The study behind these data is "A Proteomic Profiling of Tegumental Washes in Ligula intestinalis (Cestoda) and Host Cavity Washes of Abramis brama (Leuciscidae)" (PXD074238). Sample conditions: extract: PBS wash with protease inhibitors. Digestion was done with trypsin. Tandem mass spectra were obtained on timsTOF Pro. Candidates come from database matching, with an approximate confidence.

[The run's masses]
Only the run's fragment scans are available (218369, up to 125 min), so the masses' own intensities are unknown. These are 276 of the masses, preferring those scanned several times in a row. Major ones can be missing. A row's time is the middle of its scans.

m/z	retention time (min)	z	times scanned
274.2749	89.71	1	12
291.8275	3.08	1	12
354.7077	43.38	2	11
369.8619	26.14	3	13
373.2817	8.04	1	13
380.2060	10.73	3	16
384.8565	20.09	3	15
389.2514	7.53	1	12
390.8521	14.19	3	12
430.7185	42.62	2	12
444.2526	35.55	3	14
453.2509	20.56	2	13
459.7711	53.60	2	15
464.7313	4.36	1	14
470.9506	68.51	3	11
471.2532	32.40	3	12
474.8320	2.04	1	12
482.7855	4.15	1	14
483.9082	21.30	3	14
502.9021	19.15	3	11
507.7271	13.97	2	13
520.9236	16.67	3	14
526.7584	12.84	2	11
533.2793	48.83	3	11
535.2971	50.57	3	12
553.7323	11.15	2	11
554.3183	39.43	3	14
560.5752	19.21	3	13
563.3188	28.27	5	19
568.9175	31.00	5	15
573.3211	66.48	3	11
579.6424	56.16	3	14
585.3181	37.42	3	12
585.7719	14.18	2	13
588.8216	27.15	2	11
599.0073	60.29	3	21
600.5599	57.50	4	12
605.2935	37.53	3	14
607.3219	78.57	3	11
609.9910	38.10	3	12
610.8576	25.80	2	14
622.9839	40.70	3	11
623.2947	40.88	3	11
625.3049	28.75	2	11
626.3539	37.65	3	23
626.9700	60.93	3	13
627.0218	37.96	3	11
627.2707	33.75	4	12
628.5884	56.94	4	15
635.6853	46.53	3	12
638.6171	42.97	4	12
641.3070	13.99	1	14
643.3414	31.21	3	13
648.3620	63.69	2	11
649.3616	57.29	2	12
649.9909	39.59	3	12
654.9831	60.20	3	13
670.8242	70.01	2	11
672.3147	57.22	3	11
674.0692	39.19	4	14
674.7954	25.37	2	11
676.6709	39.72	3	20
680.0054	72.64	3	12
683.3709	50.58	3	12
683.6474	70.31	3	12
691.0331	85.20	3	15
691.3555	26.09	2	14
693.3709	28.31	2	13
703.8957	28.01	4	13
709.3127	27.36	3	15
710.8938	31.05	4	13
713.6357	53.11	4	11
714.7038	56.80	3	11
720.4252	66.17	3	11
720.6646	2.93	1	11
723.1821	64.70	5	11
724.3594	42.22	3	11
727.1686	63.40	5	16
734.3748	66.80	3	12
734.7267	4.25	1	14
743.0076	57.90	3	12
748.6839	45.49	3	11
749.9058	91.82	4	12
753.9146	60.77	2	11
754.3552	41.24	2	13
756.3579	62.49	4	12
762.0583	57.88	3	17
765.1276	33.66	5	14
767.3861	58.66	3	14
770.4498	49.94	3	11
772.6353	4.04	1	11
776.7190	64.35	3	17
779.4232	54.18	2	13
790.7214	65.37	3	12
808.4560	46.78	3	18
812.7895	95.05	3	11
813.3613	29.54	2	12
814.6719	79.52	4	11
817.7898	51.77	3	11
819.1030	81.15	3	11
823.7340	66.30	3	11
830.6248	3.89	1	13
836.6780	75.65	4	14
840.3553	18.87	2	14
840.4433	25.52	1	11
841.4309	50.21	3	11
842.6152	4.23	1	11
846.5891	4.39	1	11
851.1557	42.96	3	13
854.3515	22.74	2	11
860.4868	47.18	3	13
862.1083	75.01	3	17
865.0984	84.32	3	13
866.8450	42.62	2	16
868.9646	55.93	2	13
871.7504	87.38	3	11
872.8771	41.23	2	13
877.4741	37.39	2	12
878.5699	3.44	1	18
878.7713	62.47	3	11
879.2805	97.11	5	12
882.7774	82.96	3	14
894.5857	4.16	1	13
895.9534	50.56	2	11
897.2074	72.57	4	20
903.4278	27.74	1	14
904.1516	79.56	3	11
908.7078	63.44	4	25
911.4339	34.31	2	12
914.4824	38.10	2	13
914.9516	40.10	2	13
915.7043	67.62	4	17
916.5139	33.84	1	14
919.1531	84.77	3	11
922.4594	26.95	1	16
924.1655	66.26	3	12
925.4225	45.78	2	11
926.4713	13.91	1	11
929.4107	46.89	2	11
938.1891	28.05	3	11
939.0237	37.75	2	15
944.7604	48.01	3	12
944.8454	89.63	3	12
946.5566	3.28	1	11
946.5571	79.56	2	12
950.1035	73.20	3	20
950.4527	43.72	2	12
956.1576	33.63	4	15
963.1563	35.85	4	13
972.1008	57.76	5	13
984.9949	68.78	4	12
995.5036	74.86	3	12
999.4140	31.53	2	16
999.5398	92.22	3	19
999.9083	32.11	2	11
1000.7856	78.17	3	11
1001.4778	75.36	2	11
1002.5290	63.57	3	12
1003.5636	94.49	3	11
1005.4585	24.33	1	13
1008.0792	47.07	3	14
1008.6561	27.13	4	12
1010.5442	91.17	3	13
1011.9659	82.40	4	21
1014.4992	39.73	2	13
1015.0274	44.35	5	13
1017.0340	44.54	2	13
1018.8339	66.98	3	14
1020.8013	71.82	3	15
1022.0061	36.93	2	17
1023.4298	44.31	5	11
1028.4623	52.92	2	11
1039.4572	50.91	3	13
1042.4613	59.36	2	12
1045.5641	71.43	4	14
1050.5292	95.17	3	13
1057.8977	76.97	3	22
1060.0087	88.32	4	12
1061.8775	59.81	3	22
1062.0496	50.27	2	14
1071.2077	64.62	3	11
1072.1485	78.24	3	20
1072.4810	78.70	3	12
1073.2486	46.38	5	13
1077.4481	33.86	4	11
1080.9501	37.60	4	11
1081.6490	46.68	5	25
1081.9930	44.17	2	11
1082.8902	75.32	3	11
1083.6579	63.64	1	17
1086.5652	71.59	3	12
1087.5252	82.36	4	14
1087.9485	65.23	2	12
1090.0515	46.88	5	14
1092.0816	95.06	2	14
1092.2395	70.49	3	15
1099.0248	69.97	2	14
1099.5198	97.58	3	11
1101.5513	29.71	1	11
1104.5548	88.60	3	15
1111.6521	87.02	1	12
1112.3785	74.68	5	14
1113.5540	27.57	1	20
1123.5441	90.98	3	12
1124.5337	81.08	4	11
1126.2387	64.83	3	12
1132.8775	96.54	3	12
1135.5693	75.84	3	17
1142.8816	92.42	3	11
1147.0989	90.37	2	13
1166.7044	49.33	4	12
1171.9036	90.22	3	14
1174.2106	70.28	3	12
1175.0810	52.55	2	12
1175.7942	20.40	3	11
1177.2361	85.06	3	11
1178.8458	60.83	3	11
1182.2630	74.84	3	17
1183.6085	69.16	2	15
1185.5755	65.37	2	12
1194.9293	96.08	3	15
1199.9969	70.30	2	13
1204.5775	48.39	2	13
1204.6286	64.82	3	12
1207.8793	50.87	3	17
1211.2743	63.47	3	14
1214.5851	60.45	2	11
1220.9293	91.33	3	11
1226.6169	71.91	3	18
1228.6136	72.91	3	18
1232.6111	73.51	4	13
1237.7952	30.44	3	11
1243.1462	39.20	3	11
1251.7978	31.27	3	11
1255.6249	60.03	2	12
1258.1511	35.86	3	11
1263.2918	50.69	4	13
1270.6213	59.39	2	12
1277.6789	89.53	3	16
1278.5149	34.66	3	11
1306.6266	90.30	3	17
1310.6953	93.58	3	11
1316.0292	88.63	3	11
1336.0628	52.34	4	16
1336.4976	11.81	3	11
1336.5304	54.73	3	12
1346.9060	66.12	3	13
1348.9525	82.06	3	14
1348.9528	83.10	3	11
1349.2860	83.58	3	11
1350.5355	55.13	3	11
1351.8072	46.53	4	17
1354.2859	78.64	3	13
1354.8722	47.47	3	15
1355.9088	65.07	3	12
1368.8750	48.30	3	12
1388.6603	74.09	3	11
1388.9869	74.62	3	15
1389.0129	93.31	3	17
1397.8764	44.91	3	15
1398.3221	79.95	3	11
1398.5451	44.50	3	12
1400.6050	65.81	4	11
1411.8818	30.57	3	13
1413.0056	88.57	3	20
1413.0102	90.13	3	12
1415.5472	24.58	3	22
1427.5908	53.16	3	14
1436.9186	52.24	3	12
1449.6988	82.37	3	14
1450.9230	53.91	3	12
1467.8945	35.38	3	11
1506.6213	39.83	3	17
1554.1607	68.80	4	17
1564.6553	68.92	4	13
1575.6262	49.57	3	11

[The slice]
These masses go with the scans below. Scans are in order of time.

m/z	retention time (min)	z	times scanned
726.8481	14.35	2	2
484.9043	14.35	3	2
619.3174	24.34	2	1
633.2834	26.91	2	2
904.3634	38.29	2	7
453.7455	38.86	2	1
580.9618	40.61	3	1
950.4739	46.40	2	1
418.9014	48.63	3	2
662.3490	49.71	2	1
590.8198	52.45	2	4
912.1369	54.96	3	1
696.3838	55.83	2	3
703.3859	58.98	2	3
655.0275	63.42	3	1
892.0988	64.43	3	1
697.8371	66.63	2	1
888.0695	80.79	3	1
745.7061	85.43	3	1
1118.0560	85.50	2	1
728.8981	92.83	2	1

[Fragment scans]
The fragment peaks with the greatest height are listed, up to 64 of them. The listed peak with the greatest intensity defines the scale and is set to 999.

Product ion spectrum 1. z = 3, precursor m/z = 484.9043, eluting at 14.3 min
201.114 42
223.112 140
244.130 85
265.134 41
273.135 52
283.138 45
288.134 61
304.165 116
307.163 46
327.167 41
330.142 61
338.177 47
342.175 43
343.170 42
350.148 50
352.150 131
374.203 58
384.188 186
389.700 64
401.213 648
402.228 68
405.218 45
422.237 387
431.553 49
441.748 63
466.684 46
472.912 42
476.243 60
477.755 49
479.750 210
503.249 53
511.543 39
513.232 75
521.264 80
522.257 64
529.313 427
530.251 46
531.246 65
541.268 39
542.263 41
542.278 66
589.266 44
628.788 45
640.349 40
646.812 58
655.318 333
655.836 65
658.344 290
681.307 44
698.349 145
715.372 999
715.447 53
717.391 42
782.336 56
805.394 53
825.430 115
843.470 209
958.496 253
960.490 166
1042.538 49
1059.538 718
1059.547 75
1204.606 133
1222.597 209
Match: (ac)-TSYTDKGEKPER (99%)
Labelled peaks: y6 = 715.372, y3 = 401.213, y4 = 529.313, y7^2+ = 422.237, y11^2+ = 655.318, y5 = 658.344, y8 = 958.496, y8^2+ = 479.750, y7 = 843.470, y10 = 1222.597, y3-NH3 = 384.188, y6-NH3 = 698.349, y10-H2O = 1204.606, internal-SYT = 352.150, y2 = 304.165, internal-DK = 244.130, y9-H2O^2+ = 521.264, y9 = 1059.547, y11-NH3^2+ = 646.812, y3^2+ = 201.114, y5-H2O = 640.349

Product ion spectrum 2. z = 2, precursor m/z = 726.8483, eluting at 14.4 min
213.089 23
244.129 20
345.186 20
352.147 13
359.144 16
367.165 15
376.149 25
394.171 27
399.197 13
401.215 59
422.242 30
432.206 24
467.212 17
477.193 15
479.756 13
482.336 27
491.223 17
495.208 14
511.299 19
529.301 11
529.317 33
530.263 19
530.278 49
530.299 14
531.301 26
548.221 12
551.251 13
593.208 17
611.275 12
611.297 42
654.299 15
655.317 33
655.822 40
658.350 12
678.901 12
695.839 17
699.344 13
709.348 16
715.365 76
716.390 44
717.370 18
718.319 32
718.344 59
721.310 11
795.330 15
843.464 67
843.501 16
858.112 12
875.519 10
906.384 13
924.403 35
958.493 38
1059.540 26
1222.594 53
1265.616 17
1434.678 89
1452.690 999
The same neutral mass as scan 1, at another charge and at about the same time. Shared peaks include that scan's y6, y7, y7^2+, y8, y8^2+, y9, y10 and y11^2+.
Match: (ac)-TSYTDKGEKPER (99%)
Labelled peaks: p = 1452.690, y6 = 715.365, y7 = 843.464, y3 = 401.215, p-NH3^2+ = 718.344, y10 = 1222.594, y9^2+ = 530.278, y11^2+ isotope = 655.822, y8 = 958.493, b8 = 924.403, y11^2+ = 655.317, y4 = 529.317, y7^2+ = 422.242, y9 = 1059.540, b3-H2O = 376.149, b2-H2O = 213.089, y4-H2O = 511.299, a4 = 467.212, b4-H2O = 477.193, b4 = 495.208, y8^2+ = 479.756, internal-SYT = 352.147, b8-H2O = 906.384, y5 = 658.350, b6-NH3 = 721.310

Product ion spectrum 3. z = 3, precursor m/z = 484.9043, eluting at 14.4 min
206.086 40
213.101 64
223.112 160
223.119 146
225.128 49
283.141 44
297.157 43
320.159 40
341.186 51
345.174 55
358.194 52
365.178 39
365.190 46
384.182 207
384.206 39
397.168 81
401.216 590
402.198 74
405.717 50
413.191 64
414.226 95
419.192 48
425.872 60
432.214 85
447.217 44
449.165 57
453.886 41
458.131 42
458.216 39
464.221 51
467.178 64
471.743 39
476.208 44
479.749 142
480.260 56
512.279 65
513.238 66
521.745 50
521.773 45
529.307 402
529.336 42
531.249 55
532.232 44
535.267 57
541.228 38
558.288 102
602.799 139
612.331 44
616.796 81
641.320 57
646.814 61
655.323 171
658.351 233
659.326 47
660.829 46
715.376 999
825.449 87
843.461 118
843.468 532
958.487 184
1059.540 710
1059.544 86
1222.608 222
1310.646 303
Same precursor as scan 1 and at about the same time. Shared peaks include that scan's y5, y6, y7, y8, y8^2+, y9, y10 and y11^2+.
Match: (ac)-TSYTDKGEKPER (99%)
Labelled peaks: y6 = 715.376, y3 = 401.216, y7 = 843.468, y4 = 529.307, y5 = 658.351, y10 = 1222.608, y3-NH3 = 384.182, y8 = 958.487, y11^2+ = 655.323, y8^2+ = 479.749, y10-H2O^2+ = 602.799, y7-H2O = 825.449, y9 = 1059.544, internal-TDKG = 402.198, y4-NH3 = 512.279, internal-SYTD = 467.178, y11-NH3^2+ = 646.814, y5-NH3 = 641.320, internal-TDK = 345.174, y6^2+ = 358.194

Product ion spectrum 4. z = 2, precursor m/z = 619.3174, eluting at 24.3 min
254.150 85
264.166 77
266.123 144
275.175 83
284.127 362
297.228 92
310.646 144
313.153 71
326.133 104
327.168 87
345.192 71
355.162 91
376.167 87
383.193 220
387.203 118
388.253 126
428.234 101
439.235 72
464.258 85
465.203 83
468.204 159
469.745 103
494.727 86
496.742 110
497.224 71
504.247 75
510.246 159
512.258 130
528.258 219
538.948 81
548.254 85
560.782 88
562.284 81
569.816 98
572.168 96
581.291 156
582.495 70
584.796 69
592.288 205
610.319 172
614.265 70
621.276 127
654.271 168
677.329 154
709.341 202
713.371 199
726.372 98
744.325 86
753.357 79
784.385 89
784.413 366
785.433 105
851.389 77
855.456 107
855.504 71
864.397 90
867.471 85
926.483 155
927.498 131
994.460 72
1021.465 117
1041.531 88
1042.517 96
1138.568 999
Match: VPDAAAGHMLQK (99%)
Labelled peaks: y11 = 1138.568, y7 = 784.413, internal-PDA = 284.127, b4 = 383.193, y6 = 713.371, p-H2O^2+ = 610.319, internal-HMLQ = 510.246, y9 = 926.483, internal-AGH = 266.123, y10-H2O^2+ = 512.258, y3 = 388.253, y8 = 855.456, y8^2+ = 428.234, internal-PDAA = 355.162, y11-H2O^2+ = 560.782, y10 = 1041.531, y2 = 275.175

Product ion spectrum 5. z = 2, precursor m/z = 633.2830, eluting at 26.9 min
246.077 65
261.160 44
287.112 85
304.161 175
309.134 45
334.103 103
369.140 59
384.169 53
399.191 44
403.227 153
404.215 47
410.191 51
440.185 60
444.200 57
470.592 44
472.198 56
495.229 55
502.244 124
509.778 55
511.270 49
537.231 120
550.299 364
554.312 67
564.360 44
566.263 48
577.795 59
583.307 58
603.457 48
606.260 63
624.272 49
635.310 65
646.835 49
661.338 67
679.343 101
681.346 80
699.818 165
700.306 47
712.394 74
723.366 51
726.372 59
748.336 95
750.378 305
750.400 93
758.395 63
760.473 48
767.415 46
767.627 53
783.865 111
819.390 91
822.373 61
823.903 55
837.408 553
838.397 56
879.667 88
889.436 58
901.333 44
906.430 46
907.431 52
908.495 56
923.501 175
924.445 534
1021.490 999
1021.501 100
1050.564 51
Match: EDPSSAEFVER (99%)
Labelled peaks: y9 = 1021.490, y7 = 837.408, y8 = 924.445, y4 = 550.299, y6 = 750.378, y2 = 304.161, y3 = 403.227, y9-H2O^2+ = 502.244, y5 = 679.343, y7-H2O = 819.390, y5-H2O = 661.338, y8-NH3 = 907.431, p-H2O^2+ = 624.272, y8-H2O = 906.430

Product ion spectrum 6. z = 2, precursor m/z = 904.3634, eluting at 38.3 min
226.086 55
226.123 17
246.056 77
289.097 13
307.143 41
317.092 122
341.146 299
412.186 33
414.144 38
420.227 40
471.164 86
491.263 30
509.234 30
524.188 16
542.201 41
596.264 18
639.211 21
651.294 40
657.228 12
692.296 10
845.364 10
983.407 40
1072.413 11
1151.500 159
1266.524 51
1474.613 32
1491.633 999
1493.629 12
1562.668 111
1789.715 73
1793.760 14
Match: no confident match

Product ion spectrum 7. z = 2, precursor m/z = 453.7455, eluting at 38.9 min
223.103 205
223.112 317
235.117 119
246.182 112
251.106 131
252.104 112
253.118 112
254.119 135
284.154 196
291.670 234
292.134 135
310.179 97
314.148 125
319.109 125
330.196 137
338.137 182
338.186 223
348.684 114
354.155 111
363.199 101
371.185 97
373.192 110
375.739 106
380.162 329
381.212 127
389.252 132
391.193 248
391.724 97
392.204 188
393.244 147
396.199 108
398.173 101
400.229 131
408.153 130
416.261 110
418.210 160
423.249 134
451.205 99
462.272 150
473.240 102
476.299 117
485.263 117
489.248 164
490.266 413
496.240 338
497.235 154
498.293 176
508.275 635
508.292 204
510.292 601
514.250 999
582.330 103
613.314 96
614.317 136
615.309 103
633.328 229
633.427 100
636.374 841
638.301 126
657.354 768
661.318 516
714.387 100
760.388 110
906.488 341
Match: (fo)-ELKDFVK (25%) / (fo)-EIKDFVK (25%) / something else (50%)
I/L variants: identical fragment masses.
Labelled peaks for the first candidate: b4 = 514.250, y5 = 636.374, y4 = 508.275, b5 = 661.318, y4-H2O = 490.266, p = 906.488, b4-H2O = 496.240, a5 = 633.328, y3 = 393.244, b3-H2O = 381.212, y2 = 246.182, b2-H2O = 253.118, b6 = 760.388, y5-NH3^2+ = 310.179

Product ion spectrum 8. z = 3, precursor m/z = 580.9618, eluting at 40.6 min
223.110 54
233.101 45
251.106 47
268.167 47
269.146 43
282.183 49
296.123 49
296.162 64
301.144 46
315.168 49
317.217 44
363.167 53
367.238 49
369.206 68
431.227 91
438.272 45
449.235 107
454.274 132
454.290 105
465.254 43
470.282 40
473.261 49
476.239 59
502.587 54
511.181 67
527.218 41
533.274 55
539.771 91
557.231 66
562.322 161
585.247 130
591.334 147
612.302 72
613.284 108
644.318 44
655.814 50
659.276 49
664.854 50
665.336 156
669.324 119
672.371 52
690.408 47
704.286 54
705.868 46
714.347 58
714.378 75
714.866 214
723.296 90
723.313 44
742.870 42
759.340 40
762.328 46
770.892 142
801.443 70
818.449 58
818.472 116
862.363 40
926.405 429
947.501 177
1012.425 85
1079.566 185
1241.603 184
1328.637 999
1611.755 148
Match: EALVSYMEQVHHGIK (99%)
Labelled peaks: y11 = 1328.637, y10 = 1241.603, y8 = 947.501, y5 = 591.334, y13^2+ = 770.892, y4 = 454.274, y7 = 818.472, y9^2+ = 539.771, y10-H2O^2+ = 612.302, y7-NH3 = 801.443, internal-SYME = 511.181, b3-H2O = 296.162, y12^2+ = 714.347, y11-H2O^2+ = 655.814, y6 = 690.408, y3 = 317.217, b11^2+ = 644.318, y8-H2O^2+ = 465.254

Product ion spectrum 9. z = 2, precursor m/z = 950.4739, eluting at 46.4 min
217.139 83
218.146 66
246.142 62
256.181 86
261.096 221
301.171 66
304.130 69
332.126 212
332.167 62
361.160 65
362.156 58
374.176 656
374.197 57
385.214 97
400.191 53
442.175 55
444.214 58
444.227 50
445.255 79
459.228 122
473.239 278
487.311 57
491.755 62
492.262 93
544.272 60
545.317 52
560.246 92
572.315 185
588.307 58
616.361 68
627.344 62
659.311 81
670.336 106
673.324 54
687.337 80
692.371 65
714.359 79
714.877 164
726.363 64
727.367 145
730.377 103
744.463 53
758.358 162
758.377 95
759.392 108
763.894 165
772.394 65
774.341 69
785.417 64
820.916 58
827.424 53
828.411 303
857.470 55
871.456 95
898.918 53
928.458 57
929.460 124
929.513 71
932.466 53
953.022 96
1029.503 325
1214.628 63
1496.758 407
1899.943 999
Match: IMEVVDAITTTAQSHQR (99%)
Labelled peaks: b3 = 374.176, y9 = 1029.503, y15^2+ = 828.411, b4 = 473.239, b5 = 572.315, y14^2+ = 763.894, internal-MEVV = 459.228, a7 = 730.377, b7 = 758.377, b8 = 871.456, a2 = 217.139, b6 = 687.337, y13^2+ = 714.359, y6 = 726.363, y8 = 928.458, y7 = 827.424

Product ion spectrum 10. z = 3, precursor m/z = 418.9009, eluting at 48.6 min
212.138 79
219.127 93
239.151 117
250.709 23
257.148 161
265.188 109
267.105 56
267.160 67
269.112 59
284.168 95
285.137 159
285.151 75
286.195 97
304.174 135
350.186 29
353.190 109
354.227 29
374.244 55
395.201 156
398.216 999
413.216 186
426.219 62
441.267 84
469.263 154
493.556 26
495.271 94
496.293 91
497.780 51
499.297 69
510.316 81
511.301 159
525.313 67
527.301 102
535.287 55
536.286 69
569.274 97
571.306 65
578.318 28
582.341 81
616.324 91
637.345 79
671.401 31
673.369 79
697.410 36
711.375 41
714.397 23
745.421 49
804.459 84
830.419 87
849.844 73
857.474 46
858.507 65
Match: LFHLAFIEHK (99%)
Labelled peaks: b3 = 398.216, y3 = 413.216, b4 = 511.301, y3-H2O = 395.201, y2 = 284.168, b5 = 582.341, y5 = 673.369, y9^2+ = 571.306, y8^2+ = 497.780, y7 = 857.474

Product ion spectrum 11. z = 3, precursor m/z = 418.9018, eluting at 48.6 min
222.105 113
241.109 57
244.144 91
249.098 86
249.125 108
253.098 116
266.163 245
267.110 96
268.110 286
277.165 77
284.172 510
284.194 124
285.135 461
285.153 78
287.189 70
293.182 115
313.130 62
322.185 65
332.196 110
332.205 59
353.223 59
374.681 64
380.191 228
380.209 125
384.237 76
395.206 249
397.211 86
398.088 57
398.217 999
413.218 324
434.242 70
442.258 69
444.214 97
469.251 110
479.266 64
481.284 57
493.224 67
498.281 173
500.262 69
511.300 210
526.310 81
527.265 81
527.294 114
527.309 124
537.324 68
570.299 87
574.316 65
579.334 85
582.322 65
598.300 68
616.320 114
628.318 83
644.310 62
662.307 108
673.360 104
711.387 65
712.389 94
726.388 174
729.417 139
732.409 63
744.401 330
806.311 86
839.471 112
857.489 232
Same precursor as scan 10 and at about the same time. Shared peaks include that scan's b3, b4, y2, y3, y5 and y7.
Match: LFHLAFIEHK (99%)
Labelled peaks: b3 = 398.217, y2 = 284.172, internal-FH = 285.135, y6 = 744.401, y3 = 413.218, y3-H2O = 395.206, y2-H2O = 266.163, y7 = 857.489, internal-IEH = 380.191, b4 = 511.300, y6-H2O = 726.388, b6 = 729.417, b3-H2O = 380.209, y7-H2O = 839.471, internal-LAF = 332.196, y5 = 673.360, internal-EH = 267.110, internal-EH-H2O = 249.098, internal-HLA = 322.185, b6-H2O = 711.387

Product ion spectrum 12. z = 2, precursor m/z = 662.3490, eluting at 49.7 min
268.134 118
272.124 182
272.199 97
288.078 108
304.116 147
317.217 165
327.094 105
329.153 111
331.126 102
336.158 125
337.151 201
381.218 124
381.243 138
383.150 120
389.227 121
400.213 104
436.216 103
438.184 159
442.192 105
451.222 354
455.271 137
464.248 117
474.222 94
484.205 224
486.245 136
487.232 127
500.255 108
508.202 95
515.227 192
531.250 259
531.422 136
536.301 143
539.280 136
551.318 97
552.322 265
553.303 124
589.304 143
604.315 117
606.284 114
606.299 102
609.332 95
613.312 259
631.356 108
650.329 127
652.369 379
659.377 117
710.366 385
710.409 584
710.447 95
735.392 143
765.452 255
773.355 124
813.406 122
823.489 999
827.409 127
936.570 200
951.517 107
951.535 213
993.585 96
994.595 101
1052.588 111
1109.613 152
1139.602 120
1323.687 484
Match: PSSTWLTAYVAK (90%)
Labelled peaks: y6 = 652.369, y7 = 765.452, y8 = 951.535, b3 = 272.124, y3 = 317.217, y10 = 1139.602, y9 = 1052.588, y5 = 551.318

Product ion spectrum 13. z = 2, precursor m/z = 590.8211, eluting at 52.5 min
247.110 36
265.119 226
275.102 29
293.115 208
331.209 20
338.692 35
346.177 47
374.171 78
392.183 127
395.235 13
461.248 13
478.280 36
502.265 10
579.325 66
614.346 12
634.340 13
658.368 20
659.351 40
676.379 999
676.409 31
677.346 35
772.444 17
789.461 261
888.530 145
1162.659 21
Match: no confident match

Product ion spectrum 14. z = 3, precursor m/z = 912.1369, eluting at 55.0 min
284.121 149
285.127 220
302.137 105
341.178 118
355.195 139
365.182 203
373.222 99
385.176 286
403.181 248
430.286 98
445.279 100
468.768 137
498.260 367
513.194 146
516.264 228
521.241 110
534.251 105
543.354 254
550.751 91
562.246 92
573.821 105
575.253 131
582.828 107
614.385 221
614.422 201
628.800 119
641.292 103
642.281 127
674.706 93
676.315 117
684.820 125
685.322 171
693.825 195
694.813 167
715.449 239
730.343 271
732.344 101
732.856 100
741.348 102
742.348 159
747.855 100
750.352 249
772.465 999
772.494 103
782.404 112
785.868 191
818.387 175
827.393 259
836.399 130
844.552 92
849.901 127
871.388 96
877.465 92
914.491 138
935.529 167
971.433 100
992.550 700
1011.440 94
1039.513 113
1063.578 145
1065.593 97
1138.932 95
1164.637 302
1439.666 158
Match: DSVTILTHC(cam)NTGSLATAGYGTALGVVR (99%)
Labelled peaks: y8 = 772.465, y10 = 992.550, b5-H2O = 498.260, y12 = 1164.637, b4-H2O = 385.176, b16-H2O^2+ = 827.393, y5 = 543.354, b14^2+ = 750.352, b4 = 403.181, y7 = 715.449, b5 = 516.264, b13^2+ = 693.825, b15^2+ = 785.868, b13-H2O^2+ isotope = 685.322, y9 = 935.529, b3-H2O = 284.121, y11 = 1063.578, b16^2+ = 836.399, b13-H2O^2+ = 684.820, y12^2+ = 582.828, b3 = 302.137, y12-H2O^2+ = 573.821, b12-H2O^2+ = 641.292, b14-H2O^2+ = 741.348, y4 = 430.286

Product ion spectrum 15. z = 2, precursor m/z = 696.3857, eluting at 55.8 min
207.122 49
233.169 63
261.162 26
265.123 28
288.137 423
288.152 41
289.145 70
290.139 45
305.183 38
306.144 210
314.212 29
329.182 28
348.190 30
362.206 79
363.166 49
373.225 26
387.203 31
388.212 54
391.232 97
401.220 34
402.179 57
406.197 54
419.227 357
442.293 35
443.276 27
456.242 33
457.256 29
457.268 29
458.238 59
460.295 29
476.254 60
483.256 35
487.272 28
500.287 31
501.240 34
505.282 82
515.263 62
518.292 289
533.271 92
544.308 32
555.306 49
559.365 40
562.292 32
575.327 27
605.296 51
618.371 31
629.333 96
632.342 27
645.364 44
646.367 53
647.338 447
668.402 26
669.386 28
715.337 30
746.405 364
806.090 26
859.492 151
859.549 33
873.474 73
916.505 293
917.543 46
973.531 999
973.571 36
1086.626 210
Match: ASFLGGLVEVGGSAK (99%)
Labelled peaks: b10 = 973.531, y7 = 647.338, b3-H2O = 288.137, y8 = 746.405, b4 = 419.227, y10 = 916.505, y6 = 518.292, b3 = 306.144, y12 = 1086.626, y9 = 859.492, a4 = 391.232, y7-H2O = 629.333, b6 = 533.271, a6 = 505.282, y4 = 362.206, b6-H2O = 515.263, b5 = 476.254, b5-H2O = 458.238, b7 = 646.367, y3-NH3 = 288.152, y3 = 305.183, b4-H2O = 401.220, y6-H2O = 500.287, internal-SFL = 348.190, y11^2+ = 487.272, internal-FL = 261.162

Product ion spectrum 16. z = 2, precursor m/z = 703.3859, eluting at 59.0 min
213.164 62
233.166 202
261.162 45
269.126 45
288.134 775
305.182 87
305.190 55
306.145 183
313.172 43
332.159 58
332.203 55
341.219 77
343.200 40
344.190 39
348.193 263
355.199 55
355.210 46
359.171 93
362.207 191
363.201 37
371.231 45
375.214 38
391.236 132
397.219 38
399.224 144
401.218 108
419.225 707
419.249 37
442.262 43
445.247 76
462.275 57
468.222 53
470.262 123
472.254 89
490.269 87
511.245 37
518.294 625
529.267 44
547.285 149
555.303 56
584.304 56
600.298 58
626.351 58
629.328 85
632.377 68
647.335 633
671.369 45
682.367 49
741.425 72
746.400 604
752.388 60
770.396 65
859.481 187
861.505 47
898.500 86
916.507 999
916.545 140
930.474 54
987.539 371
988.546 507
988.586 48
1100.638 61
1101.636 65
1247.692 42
Match: not identified

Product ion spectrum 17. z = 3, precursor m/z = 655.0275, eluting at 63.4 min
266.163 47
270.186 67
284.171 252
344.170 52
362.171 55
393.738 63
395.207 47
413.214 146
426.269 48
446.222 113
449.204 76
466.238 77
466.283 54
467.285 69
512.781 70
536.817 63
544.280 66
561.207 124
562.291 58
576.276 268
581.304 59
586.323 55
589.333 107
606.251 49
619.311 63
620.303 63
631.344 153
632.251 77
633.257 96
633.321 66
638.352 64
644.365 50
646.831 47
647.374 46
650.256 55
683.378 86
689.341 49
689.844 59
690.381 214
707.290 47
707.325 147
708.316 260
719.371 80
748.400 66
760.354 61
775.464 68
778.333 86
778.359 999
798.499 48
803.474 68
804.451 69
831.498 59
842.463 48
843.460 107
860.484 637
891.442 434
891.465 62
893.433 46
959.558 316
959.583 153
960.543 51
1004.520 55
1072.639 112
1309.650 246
Match: KLSP(ox)FTLGVLIAMYEHK (70%) / something else (30%)
Labelled peaks: y6 = 778.359, b8 = 860.484, y7 = 891.442, b9 = 959.558, y4 = 576.276, y2 = 284.171, b6 = 690.381, internal-P(ox)FTLGV = 631.344, y5 = 707.325, y3 = 413.214, y7^2+ = 446.222, b10 = 1072.639, b5 = 589.333, b8-NH3 = 843.460, internal-SP(ox)FT = 449.204, b7 = 803.474, b10^2+ = 536.817, y6-H2O = 760.354, internal-P(ox)FT = 362.171, y8 = 1004.520, b8-H2O = 842.463, y2-H2O = 266.163, y3-H2O = 395.207

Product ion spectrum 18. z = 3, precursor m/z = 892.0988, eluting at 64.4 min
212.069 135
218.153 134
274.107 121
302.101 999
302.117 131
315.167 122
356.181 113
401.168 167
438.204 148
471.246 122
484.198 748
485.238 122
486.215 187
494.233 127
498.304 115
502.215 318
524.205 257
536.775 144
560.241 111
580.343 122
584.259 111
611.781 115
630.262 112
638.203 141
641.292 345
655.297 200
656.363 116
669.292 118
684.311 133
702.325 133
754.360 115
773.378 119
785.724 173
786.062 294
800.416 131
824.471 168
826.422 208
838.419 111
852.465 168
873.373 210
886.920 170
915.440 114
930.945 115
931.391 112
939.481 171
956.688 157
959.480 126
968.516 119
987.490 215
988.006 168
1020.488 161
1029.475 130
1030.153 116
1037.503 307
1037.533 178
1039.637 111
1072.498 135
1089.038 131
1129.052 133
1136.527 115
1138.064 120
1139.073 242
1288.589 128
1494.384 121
Match: none found

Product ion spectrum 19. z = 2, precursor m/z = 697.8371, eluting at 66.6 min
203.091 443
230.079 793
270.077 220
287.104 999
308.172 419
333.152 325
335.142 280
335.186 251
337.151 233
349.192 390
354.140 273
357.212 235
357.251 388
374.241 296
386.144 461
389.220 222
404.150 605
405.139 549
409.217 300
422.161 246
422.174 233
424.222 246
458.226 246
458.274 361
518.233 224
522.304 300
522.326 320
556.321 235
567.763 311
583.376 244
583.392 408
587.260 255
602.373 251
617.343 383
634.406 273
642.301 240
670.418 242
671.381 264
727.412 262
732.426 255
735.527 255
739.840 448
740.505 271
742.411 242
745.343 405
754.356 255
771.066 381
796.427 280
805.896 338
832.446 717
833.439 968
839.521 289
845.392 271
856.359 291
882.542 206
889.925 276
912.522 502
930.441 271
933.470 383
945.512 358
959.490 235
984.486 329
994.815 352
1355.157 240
Match: DNGYIYFLFSR (99%)
Labelled peaks: b3 = 287.104, b2 = 230.079, y6 = 832.446, y7 = 945.512, y3 = 409.217, y4 = 522.304, b7-NH3 = 856.359, y5^2+ = 335.186, b3-NH3 = 270.077

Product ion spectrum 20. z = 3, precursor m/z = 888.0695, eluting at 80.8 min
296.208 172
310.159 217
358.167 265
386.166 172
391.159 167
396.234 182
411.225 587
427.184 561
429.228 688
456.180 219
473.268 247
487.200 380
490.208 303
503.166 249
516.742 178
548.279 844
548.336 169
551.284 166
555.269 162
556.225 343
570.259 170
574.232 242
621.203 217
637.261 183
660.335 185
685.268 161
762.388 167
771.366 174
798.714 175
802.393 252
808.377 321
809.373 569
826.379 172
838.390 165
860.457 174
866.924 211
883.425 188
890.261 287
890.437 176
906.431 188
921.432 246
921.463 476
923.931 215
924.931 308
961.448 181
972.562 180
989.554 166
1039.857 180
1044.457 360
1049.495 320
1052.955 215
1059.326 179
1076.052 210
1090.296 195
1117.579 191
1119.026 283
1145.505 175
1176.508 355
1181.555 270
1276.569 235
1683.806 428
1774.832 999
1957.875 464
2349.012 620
Match: LSIDEEEYFENLMQLMEHYTK (99%)
Labelled peaks: y4 = 548.279, b4 = 429.228, y18 = 2349.012, y3 = 411.225, y7 = 921.463, y15-H2O = 1957.875, y13 = 1683.806, y16-NH3^2+ = 1044.457, y6 = 808.377, y8 = 1049.495, internal-DEEE = 503.166, y14^2+ = 923.931, y16^2+ = 1052.955, y8-NH3^2+ = 516.742

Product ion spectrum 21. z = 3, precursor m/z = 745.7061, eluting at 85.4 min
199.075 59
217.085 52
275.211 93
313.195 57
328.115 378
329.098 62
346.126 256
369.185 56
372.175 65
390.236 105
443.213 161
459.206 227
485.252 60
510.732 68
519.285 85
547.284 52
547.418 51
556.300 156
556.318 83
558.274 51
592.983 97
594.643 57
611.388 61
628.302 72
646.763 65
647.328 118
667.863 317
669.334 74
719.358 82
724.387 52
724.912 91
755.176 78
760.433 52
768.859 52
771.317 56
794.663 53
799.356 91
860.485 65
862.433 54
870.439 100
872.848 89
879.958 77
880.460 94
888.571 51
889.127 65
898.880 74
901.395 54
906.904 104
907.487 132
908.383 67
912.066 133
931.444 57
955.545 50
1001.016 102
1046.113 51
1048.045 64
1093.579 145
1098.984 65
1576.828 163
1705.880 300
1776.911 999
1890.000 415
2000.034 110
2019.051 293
Match: no confident match

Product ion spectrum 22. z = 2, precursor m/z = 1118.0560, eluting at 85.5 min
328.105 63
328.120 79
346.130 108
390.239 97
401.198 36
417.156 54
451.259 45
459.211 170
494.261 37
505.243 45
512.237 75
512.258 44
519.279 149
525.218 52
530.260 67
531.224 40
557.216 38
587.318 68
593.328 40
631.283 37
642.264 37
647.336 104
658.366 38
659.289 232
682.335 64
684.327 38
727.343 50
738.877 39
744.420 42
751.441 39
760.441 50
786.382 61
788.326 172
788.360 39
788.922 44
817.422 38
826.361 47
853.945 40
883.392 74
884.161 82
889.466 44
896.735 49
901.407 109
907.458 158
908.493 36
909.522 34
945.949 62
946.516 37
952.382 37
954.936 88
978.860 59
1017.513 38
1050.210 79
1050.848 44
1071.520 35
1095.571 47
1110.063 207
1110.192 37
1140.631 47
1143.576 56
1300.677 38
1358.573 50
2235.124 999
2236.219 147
Match: no reliable match

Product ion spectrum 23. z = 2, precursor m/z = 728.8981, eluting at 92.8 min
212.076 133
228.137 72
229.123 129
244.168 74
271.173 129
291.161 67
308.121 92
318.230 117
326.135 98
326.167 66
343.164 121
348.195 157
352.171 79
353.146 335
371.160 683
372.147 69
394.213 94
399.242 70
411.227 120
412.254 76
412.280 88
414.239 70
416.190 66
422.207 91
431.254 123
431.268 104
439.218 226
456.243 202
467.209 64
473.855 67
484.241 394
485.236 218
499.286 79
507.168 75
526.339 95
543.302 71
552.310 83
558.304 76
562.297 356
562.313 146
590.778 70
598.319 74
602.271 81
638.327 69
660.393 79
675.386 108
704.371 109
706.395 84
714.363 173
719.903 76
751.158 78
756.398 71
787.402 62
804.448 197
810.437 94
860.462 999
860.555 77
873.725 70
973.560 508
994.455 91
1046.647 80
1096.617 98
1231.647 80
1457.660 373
Match: (fo)-IDNIIGQLMNGLK (75%) / something else (25%)
Labelled peaks: y8 = 860.462, b3 = 371.160, y9 = 973.560, b4 = 484.241, y5 = 562.297, b3-H2O = 353.146, a4 = 456.243, a3 = 343.164, y6 = 675.386, y4 = 431.268, internal-IIGQ = 412.254, p-H2O^2+ = 719.903, internal-NI = 228.137, y4-NH3 = 414.239, b4-NH3 = 467.209

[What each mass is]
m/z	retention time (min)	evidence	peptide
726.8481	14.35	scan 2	(ac)-TSYTDKGEKPER
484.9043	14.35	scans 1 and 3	(ac)-TSYTDKGEKPER
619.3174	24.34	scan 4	VPDAAAGHMLQK
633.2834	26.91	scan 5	EDPSSAEFVER
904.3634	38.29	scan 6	not assigned
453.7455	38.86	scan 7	(fo)-ELKDFVK (only a guess)
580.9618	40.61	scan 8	EALVSYMEQVHHGIK
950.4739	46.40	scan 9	IMEVVDAITTTAQSHQR
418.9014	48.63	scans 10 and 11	LFHLAFIEHK
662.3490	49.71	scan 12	PSSTWLTAYVAK
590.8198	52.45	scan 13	not assigned
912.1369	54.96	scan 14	DSVTILTHC(cam)NTGSLATAGYGTALGVVR
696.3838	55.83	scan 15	ASFLGGLVEVGGSAK
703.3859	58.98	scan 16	not assigned
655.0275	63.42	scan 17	KLSP(ox)FTLGVLIAMYEHK (uncertain)
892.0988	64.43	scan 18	not assigned
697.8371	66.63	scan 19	DNGYIYFLFSR
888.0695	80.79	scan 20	LSIDEEEYFENLMQLMEHYTK
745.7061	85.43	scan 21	not assigned
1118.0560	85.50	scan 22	not assigned
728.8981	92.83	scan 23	(fo)-IDNIIGQLMNGLK (uncertain)